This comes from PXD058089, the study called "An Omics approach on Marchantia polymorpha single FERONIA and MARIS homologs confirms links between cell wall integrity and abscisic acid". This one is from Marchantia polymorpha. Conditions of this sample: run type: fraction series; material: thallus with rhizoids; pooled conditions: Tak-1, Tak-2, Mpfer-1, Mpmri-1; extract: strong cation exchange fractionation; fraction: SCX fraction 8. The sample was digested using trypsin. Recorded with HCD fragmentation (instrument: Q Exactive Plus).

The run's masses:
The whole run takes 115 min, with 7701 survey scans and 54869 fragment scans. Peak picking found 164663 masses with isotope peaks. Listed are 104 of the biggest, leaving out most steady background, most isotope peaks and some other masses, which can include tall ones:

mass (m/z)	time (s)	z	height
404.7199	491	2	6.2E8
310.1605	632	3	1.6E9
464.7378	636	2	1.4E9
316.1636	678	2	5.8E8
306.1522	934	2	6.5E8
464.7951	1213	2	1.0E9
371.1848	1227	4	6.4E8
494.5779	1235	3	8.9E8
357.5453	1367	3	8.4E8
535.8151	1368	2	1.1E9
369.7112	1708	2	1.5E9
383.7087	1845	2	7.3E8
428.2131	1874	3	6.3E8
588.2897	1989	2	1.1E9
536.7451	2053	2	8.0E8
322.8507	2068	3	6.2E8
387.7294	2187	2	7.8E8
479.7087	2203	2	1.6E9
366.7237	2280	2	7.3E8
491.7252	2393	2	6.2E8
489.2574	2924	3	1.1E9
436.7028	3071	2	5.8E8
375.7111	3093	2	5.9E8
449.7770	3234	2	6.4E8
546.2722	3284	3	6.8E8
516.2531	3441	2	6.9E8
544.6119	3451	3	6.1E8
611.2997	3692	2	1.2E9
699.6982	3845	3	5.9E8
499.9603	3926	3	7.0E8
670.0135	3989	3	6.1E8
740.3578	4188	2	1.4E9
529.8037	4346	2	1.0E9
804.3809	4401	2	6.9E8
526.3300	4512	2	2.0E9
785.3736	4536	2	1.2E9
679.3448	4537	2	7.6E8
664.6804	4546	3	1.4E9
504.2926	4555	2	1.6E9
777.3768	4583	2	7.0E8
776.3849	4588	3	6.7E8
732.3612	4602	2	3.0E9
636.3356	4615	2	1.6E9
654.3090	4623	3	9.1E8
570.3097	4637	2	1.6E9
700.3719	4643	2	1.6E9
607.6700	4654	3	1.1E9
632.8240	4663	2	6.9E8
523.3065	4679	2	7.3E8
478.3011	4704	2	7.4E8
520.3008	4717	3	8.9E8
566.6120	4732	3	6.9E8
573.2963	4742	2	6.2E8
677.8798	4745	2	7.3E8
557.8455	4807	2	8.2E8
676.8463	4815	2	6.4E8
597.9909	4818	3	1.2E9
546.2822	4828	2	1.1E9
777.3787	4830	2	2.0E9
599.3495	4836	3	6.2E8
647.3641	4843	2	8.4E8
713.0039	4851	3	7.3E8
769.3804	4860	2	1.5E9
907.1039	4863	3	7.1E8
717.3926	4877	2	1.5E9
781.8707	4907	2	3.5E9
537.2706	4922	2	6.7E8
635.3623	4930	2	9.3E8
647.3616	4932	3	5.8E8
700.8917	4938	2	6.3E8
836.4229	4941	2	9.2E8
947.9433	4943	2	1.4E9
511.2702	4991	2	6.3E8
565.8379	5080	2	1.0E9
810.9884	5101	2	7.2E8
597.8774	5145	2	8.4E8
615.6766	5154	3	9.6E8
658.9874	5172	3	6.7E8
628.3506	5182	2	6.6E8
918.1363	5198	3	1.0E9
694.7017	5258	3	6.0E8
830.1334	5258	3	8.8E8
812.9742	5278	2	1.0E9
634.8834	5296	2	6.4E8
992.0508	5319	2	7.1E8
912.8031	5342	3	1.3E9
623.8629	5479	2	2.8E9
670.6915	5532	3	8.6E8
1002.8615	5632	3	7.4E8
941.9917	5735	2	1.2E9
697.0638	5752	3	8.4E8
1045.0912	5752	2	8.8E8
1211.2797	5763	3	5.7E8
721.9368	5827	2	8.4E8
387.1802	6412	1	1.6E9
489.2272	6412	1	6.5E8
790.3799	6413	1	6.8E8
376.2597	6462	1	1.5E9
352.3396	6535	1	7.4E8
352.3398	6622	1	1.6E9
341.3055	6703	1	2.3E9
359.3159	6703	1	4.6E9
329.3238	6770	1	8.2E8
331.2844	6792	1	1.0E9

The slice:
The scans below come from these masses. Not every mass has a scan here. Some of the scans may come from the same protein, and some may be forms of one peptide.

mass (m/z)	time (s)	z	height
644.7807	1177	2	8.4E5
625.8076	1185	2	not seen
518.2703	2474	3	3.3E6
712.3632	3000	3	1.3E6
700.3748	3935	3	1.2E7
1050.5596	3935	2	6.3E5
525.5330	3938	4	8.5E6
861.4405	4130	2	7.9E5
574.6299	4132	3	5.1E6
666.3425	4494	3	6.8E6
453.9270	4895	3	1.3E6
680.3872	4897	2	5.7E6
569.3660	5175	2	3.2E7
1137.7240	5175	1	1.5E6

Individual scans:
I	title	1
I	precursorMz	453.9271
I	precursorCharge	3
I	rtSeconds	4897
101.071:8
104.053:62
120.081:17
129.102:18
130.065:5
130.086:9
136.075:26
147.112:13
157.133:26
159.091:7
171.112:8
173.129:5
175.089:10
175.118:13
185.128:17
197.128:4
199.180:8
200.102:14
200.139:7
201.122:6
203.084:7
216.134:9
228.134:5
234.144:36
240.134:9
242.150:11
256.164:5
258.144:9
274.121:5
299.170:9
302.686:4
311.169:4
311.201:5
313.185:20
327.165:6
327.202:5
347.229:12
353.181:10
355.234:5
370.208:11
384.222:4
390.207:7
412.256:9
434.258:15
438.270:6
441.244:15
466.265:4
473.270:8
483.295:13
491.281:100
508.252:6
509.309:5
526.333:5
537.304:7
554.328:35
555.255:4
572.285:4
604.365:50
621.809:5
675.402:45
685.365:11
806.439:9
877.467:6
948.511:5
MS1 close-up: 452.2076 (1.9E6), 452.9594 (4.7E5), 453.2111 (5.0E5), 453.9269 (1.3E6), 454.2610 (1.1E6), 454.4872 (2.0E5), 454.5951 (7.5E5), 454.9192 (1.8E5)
ID: IAQVAAMALGSLSK 0.99
Source protein: FAD-binding PCMH-type domain-containing protein (AXG93_2062s1000, A0A176VDZ4)
Matched peaks: y1 (147.112) | y2 (234.144) | y3 (347.229) | y4 (434.258) | y5 (491.281) | y6 (604.365) | y6++ (302.686) | y7 (675.402) | y8 (806.439) | y9 (877.467) | y10 (948.511) | b2 (185.128) | b3 (313.185) | b4 (412.256) | b5 (483.295) | b6 (554.328) | b7 (685.365) | y1-H2O (129.102) | y1-NH3 (130.086) | y2-H2O (216.134) | y5-H2O (473.270) | b5-NH3 (466.265) | b6-NH3 (537.304) | a2 (157.133) | a6 (526.333) | int VA (171.112) | int SL-CO (173.129) | int AM-CO (175.089) | int AQ (200.102) | int QV-CO (200.139) | int SL (201.122) | int AM (203.084) | int QV (228.134) | int LGS-H2O (240.134) | int VAA (242.150) | int LGS (258.144) | int AAM (274.121) | int AQV (299.170) | int AQVA (370.208) | imm. Q (101.071) | imm. M (104.053)

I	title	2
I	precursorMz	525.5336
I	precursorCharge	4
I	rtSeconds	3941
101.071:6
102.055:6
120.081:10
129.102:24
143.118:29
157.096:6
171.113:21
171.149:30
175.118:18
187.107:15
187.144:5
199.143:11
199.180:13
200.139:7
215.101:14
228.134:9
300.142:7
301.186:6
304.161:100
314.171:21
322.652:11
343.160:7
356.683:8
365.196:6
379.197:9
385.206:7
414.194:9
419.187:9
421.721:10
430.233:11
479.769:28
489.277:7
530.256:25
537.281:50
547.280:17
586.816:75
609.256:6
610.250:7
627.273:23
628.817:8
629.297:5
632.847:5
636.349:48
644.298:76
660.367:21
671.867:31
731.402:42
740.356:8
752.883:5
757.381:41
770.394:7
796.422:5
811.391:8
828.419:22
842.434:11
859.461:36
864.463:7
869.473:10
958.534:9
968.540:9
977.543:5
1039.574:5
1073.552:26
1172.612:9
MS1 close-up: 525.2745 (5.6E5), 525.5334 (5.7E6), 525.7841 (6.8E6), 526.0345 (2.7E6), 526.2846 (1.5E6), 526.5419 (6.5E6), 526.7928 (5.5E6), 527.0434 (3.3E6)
ID: KATNDNLAVVDVQALKDER 0.99
Source protein: Peroxisomal membrane protein 11C (AXG93_411s1280, A0A176VH76)
Matched peaks: y1 (175.118) | y2 (304.161) | y3 (419.187) | y4 (547.280) | y5 (660.367) | y6 (731.402) | y7 (859.461) | y7++ (430.233) | y8 (958.534) | y8++ (479.769) | y9 (1073.552) | y9++ (537.281) | y10++ (586.816) | y11++ (636.349) | y12++ (671.867) | b2 (200.139) | b3 (301.186) | b5 (530.256) | b6 (644.298) | b6++ (322.652) | b7 (757.381) | b7++ (379.197) | b8 (828.419) | y7-NH3 (842.434) | y7-NH3++ (421.721) | b6-NH3 (627.273) | b7-NH3 (740.356) | b8-NH3 (811.391) | int AV-CO (143.118) | int AV (171.113) | int VV-CO (171.149) | int VD-CO (187.107) | int VV (199.143) | int VD (215.101) | int NL (228.134) | int VVD (314.171) | int DNL (343.160) | int AVVD (385.206) | int DNLA (414.194) | imm. Q (101.071) | imm. E (102.055)

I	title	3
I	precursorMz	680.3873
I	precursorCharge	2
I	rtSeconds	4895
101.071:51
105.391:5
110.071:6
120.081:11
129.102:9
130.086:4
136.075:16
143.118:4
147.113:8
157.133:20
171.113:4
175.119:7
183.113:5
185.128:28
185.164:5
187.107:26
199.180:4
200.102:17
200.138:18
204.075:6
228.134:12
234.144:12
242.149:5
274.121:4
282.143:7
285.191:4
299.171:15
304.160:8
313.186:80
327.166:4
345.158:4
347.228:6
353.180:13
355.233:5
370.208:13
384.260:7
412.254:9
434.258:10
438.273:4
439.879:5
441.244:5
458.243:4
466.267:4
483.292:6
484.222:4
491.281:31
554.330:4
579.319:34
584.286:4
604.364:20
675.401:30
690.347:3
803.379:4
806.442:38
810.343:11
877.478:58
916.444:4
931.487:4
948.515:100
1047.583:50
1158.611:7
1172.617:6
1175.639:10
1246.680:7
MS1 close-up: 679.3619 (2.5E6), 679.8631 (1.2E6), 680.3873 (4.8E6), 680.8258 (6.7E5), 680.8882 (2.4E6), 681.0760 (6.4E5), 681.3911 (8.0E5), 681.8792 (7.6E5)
Same neutral mass as scan 1, in a different charge state and at about the same time. Shared peaks include that scan's y3, y4, y5, y6, y7, y8, y9 and y10.
ID: IAQVAAMALGSLSK 0.99
Source protein: FAD-binding PCMH-type domain-containing protein (AXG93_2062s1000, A0A176VDZ4)
Matched peaks: y1 (147.113) | y2 (234.144) | y3 (347.228) | y4 (434.258) | y5 (491.281) | y6 (604.364) | y7 (675.401) | y8 (806.442) | y9 (877.478) | y10 (948.515) | y11 (1047.583) | y12 (1175.639) | y13 (1246.680) | b2 (185.128) | b3 (313.186) | b4 (412.254) | b5 (483.292) | b6 (554.330) | y1-H2O (129.102) | y1-NH3 (130.086) | y10-NH3 (931.487) | y12-NH3 (1158.611) | y12-H2O++ (579.319) | b5-NH3 (466.267) | a2 (157.133) | a3 (285.191) | a4 (384.260) | int VA-CO (143.118) | int VA (171.113) | int AQ (200.102) | int QV-CO (200.138) | int QV (228.134) | int VAA (242.149) | int AAM (274.121) | int AQV (299.171) | int AAMA (345.158) | int AQVA (370.208) | imm. Q (101.071)

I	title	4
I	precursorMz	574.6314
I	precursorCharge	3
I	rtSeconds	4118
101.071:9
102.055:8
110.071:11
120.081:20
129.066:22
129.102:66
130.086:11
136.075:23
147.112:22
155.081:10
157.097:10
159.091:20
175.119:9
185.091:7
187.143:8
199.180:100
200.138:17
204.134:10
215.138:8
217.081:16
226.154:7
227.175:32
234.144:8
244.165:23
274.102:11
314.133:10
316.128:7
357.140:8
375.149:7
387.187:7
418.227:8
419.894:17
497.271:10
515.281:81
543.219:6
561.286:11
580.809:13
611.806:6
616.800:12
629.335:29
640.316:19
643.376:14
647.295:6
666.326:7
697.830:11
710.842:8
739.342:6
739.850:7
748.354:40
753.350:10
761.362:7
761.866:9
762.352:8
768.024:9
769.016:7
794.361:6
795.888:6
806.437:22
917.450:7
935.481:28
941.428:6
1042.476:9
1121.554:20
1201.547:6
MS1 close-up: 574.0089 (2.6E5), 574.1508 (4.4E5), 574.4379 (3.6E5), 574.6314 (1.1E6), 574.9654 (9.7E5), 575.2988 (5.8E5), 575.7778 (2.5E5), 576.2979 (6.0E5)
ID: LLTDGTWEYKPPSSK 0.99
Source protein: FAD-binding PCMH-type domain-containing protein (AXG93_2062s1000, A0A176VDZ4)
Matched peaks: y1 (147.112) | y2 (234.144) | y4 (418.227) | y5 (515.281) | y6 (643.376) | y7 (806.437) | y8 (935.481) | y9 (1121.554) | y9++ (561.286) | y10++ (611.806) | y11++ (640.316) | y12++ (697.830) | y13++ (748.354) | b2 (227.175) | y1-H2O (129.102) | y1-NH3 (130.086) | y5-H2O (497.271) | y13-H2O++ (739.342) | y14-H2O++ (795.888) | a2 (199.180) | int PS-CO (157.097) | int PS (185.091) | int LT-CO (187.143) | int LT (215.138) | int TD (217.081) | int KP (226.154) | int TDG (274.102) | int WE (316.128) | int TDGT (375.149) | int LTDG (387.187) | imm. E (102.055) | imm. Y (136.075) | imm. W (159.091) | y13-H2O++ 13C (739.850)

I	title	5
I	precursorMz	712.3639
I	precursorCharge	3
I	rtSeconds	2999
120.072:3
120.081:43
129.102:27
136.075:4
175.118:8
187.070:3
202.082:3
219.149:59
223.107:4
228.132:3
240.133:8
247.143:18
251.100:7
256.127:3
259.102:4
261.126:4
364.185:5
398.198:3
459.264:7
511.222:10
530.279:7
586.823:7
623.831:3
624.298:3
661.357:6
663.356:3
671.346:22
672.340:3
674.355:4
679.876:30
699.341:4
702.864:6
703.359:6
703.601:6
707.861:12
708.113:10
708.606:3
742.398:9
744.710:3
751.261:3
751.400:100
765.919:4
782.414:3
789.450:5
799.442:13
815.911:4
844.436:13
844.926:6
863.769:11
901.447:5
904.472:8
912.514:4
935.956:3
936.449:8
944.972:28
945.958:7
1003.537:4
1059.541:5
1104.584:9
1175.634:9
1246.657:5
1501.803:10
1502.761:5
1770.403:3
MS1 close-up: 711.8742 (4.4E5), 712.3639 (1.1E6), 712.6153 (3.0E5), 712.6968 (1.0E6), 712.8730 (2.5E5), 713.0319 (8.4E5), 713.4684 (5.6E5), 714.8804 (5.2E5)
ID: FVSNGEPGTAATVDKNTSLAR 0.99
Source protein: Peroxisomal membrane protein 11C (AXG93_411s1280, A0A176VH76)
Matched peaks: y1 (175.118) | y6 (661.357) | y7 (789.450) | y8 (904.472) | y9 (1003.537) | y10 (1104.584) | y11 (1175.634) | y12 (1246.657) | y12++ (623.831) | y13++ (674.355) | y14++ (702.864) | y15 (1501.803) | y15++ (751.400) | y16++ (815.911) | y17++ (844.436) | y18++ (901.447) | y19++ (944.972) | b2 (247.143) | y5-NH3 (530.279) | y15-H2O++ (742.398) | y19-H2O++ (935.956) | b19-H2O++ (936.449) | a2 (219.149) | int GE (187.070) | int SN (202.082) | int PGT (256.127) | int SNG (259.102) | int PGTAA (398.198) | imm. F (120.081) | y14++ 13C (703.359)

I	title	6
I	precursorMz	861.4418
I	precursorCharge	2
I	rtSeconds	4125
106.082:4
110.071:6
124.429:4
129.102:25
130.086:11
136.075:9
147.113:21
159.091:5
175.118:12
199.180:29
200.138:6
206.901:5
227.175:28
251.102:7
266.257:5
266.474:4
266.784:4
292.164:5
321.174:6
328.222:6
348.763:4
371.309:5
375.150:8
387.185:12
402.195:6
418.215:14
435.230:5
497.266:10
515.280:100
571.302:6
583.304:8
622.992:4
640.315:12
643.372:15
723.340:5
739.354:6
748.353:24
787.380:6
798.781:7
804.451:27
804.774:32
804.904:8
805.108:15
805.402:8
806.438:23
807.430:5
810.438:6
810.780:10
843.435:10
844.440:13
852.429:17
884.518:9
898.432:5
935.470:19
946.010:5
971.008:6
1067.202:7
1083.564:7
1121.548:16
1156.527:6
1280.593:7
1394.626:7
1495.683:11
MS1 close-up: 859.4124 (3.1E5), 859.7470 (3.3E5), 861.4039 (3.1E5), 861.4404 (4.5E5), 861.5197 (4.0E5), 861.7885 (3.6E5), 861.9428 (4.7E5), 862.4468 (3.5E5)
The same neutral mass as scan 4, at another charge and at about the same time. The peaks in common include that scan's y1, y5, y6, y7, y8, y9, y11++ and y13++.
ID: LLTDGTWEYKPPSSK 0.99
Source protein: FAD-binding PCMH-type domain-containing protein (AXG93_2062s1000, A0A176VDZ4)
Matched peaks: y1 (147.113) | y3 (321.174) | y5 (515.280) | y6 (643.372) | y7 (806.438) | y8 (935.470) | y9 (1121.548) | y11++ (640.315) | y12 (1394.626) | y13 (1495.683) | y13++ (748.353) | y14++ (804.904) | b2 (227.175) | b3 (328.222) | b7 (787.380) | y1-H2O (129.102) | y1-NH3 (130.086) | y5-H2O (497.266) | y13-H2O++ (739.354) | b6-H2O (583.304) | b8-H2O (898.432) | a2 (199.180) | prec-H2O++ (852.429) | int YK (292.164) | int TDGT (375.150) | int LTDG (387.185) | imm. Y (136.075) | imm. W (159.091) | y14++ 13C (805.402)

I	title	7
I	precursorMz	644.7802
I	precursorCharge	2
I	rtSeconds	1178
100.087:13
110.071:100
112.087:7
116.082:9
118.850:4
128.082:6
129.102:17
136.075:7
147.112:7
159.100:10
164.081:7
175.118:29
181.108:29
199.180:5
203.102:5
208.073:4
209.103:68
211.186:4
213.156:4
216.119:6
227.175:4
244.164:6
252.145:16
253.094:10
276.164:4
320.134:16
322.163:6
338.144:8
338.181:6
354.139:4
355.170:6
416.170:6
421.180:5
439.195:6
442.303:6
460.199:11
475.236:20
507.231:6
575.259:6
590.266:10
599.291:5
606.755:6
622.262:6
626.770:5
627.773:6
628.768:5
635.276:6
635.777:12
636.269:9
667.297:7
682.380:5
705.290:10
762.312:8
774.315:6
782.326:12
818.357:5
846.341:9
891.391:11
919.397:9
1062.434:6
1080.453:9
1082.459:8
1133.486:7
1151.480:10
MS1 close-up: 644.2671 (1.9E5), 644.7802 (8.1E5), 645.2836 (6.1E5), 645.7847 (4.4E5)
ID: none found

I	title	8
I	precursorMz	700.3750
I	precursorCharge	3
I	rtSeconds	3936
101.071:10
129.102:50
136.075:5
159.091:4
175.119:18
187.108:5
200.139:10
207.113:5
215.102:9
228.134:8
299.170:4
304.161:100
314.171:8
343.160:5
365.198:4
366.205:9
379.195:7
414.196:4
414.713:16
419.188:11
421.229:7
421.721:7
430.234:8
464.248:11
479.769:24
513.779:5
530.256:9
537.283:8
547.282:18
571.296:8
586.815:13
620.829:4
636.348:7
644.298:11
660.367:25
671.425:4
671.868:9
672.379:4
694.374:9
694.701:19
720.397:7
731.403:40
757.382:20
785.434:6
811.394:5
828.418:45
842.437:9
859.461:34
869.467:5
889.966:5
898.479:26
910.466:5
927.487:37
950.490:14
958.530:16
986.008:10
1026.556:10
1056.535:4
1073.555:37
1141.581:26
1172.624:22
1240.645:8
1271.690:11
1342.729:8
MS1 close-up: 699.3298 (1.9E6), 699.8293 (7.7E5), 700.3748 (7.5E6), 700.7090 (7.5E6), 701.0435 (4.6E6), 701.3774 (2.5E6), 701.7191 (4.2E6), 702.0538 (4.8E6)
Same neutral mass as scan 2, at another charge and at about the same time. Shared peaks include scan 2's y7++, y8, y8++, y9, y9++, y10++, y11++ and y12++.
ID: KATNDNLAVVDVQALKDER 0.99
Source protein: Peroxisomal membrane protein 11C (AXG93_411s1280, A0A176VH76)
Matched peaks: y1 (175.119) | y2 (304.161) | y3 (419.188) | y4 (547.282) | y5 (660.367) | y6 (731.403) | y6++ (366.205) | y7 (859.461) | y7++ (430.234) | y8 (958.530) | y8++ (479.769) | y9 (1073.555) | y9++ (537.283) | y10 (1172.624) | y10++ (586.815) | y11 (1271.690) | y11++ (636.348) | y12 (1342.729) | y12++ (671.868) | y14++ (785.434) | y17++ (950.490) | y18++ (986.008) | b2 (200.139) | b5 (530.256) | b6 (644.298) | b7 (757.382) | b7++ (379.195) | b8 (828.418) | b8++ (414.713) | b9 (927.487) | b9++ (464.248) | b10 (1026.556) | b10++ (513.779) | b11 (1141.581) | b11++ (571.296) | b12 (1240.645) | b12++ (620.829) | b17++ (898.479) | y7-NH3 (842.437) | y7-H2O++ (421.229) | y7-NH3++ (421.721) | y9-NH3 (1056.535) | b8-NH3 (811.394) | b9-NH3 (910.466) | b17-NH3++ (889.966) | prec-H2O+++ (694.374) | prec-NH3+++ (694.701) | int VD-CO (187.108) | int VD (215.102) | int NL (228.134) | int NLA (299.170) | int VVD (314.171) | int DNL (343.160) | int DNLA (414.196) | imm. Q (101.071)

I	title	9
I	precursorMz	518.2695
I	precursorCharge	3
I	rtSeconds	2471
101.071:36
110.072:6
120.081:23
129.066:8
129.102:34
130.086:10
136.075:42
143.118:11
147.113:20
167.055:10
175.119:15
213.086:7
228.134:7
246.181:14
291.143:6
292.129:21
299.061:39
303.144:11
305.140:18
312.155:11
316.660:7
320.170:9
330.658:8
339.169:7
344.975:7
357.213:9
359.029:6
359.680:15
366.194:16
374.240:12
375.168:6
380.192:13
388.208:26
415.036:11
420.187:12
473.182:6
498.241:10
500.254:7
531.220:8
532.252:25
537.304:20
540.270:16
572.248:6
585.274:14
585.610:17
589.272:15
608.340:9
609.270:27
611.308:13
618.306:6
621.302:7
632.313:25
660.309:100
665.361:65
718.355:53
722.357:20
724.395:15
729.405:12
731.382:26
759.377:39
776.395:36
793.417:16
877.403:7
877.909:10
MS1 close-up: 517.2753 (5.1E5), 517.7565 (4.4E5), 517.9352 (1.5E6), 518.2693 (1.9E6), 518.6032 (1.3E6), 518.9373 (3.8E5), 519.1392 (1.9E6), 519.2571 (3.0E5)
ID: THQNQLLPTC(+57.02)NVK 0.98
Source protein: FAD-binding PCMH-type domain-containing protein (AXG93_2062s1000, A0A176VDZ4)
Matched peaks: y1 (147.113) | y2 (246.181) | y5 (621.302) | y6 (718.355) | y6++ (359.680) | b5 (609.270) | b5++ (305.140) | b6 (722.357) | y1-H2O (129.102) | y1-NH3 (130.086) | imm. Q (101.071) | imm. H (110.072)

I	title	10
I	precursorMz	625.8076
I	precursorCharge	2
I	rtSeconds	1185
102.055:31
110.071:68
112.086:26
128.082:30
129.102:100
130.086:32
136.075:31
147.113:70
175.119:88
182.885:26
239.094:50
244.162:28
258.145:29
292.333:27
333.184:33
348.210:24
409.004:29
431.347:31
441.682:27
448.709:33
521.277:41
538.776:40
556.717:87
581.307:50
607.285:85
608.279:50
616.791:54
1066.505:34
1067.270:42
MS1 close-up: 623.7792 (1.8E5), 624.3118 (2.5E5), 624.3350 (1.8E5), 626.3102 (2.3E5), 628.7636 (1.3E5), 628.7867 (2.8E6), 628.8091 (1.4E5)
ID: none found

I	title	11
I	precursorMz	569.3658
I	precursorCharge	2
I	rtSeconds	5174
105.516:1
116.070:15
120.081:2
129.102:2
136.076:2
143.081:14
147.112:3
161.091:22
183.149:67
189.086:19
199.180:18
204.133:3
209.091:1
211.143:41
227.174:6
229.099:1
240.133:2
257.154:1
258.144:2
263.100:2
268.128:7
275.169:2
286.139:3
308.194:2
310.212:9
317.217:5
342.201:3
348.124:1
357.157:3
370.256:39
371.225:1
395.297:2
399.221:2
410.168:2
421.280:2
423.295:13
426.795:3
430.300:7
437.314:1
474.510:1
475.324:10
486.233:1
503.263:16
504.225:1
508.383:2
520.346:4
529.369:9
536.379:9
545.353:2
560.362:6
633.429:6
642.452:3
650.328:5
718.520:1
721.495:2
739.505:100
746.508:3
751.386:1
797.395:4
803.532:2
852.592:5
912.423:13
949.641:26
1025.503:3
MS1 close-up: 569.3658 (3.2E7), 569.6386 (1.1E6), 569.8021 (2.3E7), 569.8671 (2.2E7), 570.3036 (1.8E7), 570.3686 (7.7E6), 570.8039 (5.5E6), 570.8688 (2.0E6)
ID: STPLPIVLLGK 0.99
Source protein: Peroxisomal membrane protein 11C (AXG93_411s1280, A0A176VH76)
Matched peaks: y1 (147.112) | y2 (204.133) | y3 (317.217) | y4 (430.300) | y5 (529.369) | y6 (642.452) | y7 (739.505) | y7++ (370.256) | y8 (852.592) | y8++ (426.795) | y9 (949.641) | y9++ (475.324) | b2 (189.086) | b3 (286.139) | b4 (399.221) | y1-H2O (129.102) | b3-H2O (268.128) | a2 (161.091) | a3 (258.144) | a4 (371.225) | prec-H2O++ (560.362) | int PL-CO (183.149) | int PL (211.143) | int PLP (308.194) | int PIV (310.212) | int PLPI (421.280) | int LPIV (423.295) | int PLPIV (520.346) | int PIVLL (536.379) | int PLPIVL (633.429)
Probable second peptide in the scan: LLDFFPMQK/2 at m/z 569.80, with b2 (227.174) | y2 (275.169) | b3 (342.201) | y4 (503.263) | y5 (650.328) | y6 (797.395) | y7 (912.423) | y8 (1025.503)

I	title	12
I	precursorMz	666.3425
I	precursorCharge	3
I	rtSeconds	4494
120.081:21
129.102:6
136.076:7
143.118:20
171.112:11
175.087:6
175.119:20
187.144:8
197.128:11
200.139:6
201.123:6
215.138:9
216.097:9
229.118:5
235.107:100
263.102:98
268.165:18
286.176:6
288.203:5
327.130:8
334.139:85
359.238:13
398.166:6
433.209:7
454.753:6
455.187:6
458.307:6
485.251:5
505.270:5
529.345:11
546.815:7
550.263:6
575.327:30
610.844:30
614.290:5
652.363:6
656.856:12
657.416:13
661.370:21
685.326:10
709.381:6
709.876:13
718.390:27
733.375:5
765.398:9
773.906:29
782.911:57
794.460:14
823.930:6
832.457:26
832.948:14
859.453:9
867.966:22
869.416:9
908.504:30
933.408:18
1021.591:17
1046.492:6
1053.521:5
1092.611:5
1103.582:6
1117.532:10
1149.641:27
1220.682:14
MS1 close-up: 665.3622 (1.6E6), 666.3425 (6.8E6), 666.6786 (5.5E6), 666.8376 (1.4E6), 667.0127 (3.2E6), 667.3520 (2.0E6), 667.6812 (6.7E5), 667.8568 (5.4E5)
ID: DFAVENTAGAINHQAVALR 0.99
Source protein: Pectinesterase (AXG93_323s1020, A0A176VSH2)
Matched peaks: y1 (175.119) | y2 (288.203) | y3 (359.238) | y4 (458.307) | y5 (529.345) | y7 (794.460) | y8 (908.504) | y8++ (454.753) | y9 (1021.591) | y10++ (546.815) | y11 (1149.641) | y11++ (575.327) | y12 (1220.682) | y12++ (610.844) | y13++ (661.370) | y14++ (718.390) | y15++ (782.911) | y17++ (867.966) | b2 (263.102) | b3 (334.139) | b4 (433.209) | y13-H2O++ (652.363) | y14-H2O++ (709.381) | y14-NH3++ (709.876) | y15-H2O++ (773.906) | y16-NH3++ (823.930) | y17-NH3++ (859.453) | a2 (235.107) | int AV-CO (143.118) | int AV (171.112) | int VE-CO (201.123) | int NT (216.097) | int VE (229.118) | imm. F (120.081)

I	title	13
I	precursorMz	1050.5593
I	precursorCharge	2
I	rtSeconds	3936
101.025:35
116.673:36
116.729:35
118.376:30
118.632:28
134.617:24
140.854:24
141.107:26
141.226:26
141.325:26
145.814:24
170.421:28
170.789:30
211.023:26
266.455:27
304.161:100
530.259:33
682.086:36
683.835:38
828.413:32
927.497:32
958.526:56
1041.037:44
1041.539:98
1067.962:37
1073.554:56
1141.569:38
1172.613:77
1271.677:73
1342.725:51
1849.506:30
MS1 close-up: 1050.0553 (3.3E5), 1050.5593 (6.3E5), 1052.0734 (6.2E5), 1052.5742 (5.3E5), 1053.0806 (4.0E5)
ID: KATNDNLAVVDVQALKDER via the M+1 peak 0.90
Source protein: Peroxisomal membrane protein 11C (AXG93_411s1280, A0A176VH76)
Matched peaks: y2 (304.161) | y8 (958.526) | y9 (1073.554) | y10 (1172.613) | y11 (1271.677) | y12 (1342.725) | b5 (530.259) | b8 (828.413) | b9 (927.497) | b11 (1141.569) | prec-H2O++ (1041.037) | prec-NH3++ (1041.539)

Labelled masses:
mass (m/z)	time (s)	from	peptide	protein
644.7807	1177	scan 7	unassigned	-
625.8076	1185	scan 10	unassigned	-
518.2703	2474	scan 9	THQNQLLPTC(+57.02)NVK	FAD-binding PCMH-type domain-containing protein (A0A176VDZ4)
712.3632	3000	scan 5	FVSNGEPGTAATVDKNTSLAR	Peroxisomal membrane protein 11C (A0A176VH76)
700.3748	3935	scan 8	KATNDNLAVVDVQALKDER	Peroxisomal membrane protein 11C (A0A176VH76)
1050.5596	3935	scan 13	KATNDNLAVVDVQALKDER via the M+1 peak	Peroxisomal membrane protein 11C (A0A176VH76)
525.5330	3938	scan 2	KATNDNLAVVDVQALKDER	Peroxisomal membrane protein 11C (A0A176VH76)
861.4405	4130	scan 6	LLTDGTWEYKPPSSK	FAD-binding PCMH-type domain-containing protein (A0A176VDZ4)
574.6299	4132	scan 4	LLTDGTWEYKPPSSK	FAD-binding PCMH-type domain-containing protein (A0A176VDZ4)
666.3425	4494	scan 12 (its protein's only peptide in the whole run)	DFAVENTAGAINHQAVALR	Pectinesterase (A0A176VSH2) (rests on one peptide)
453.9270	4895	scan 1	IAQVAAMALGSLSK	FAD-binding PCMH-type domain-containing protein (A0A176VDZ4)
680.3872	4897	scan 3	IAQVAAMALGSLSK	FAD-binding PCMH-type domain-containing protein (A0A176VDZ4)
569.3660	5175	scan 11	STPLPIVLLGK	Peroxisomal membrane protein 11C (A0A176VH76)
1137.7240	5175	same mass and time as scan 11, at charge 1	STPLPIVLLGK	Peroxisomal membrane protein 11C (A0A176VH76)

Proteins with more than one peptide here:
- Scans 1, 3, 4, 6 and 9: 3 peptides of FAD-binding PCMH-type domain-containing protein (AXG93_2062s1000, A0A176VDZ4). These scans cover residues 1246-1258, 1336-1349 and 1514-1528 of its 1612 residues.
- Scans 2, 5, 8, 11 and 13: 3 peptides of Peroxisomal membrane protein 11C (AXG93_411s1280, A0A176VH76). These scans cover residues 38-58, 80-90 and 162-180 of its 268 residues.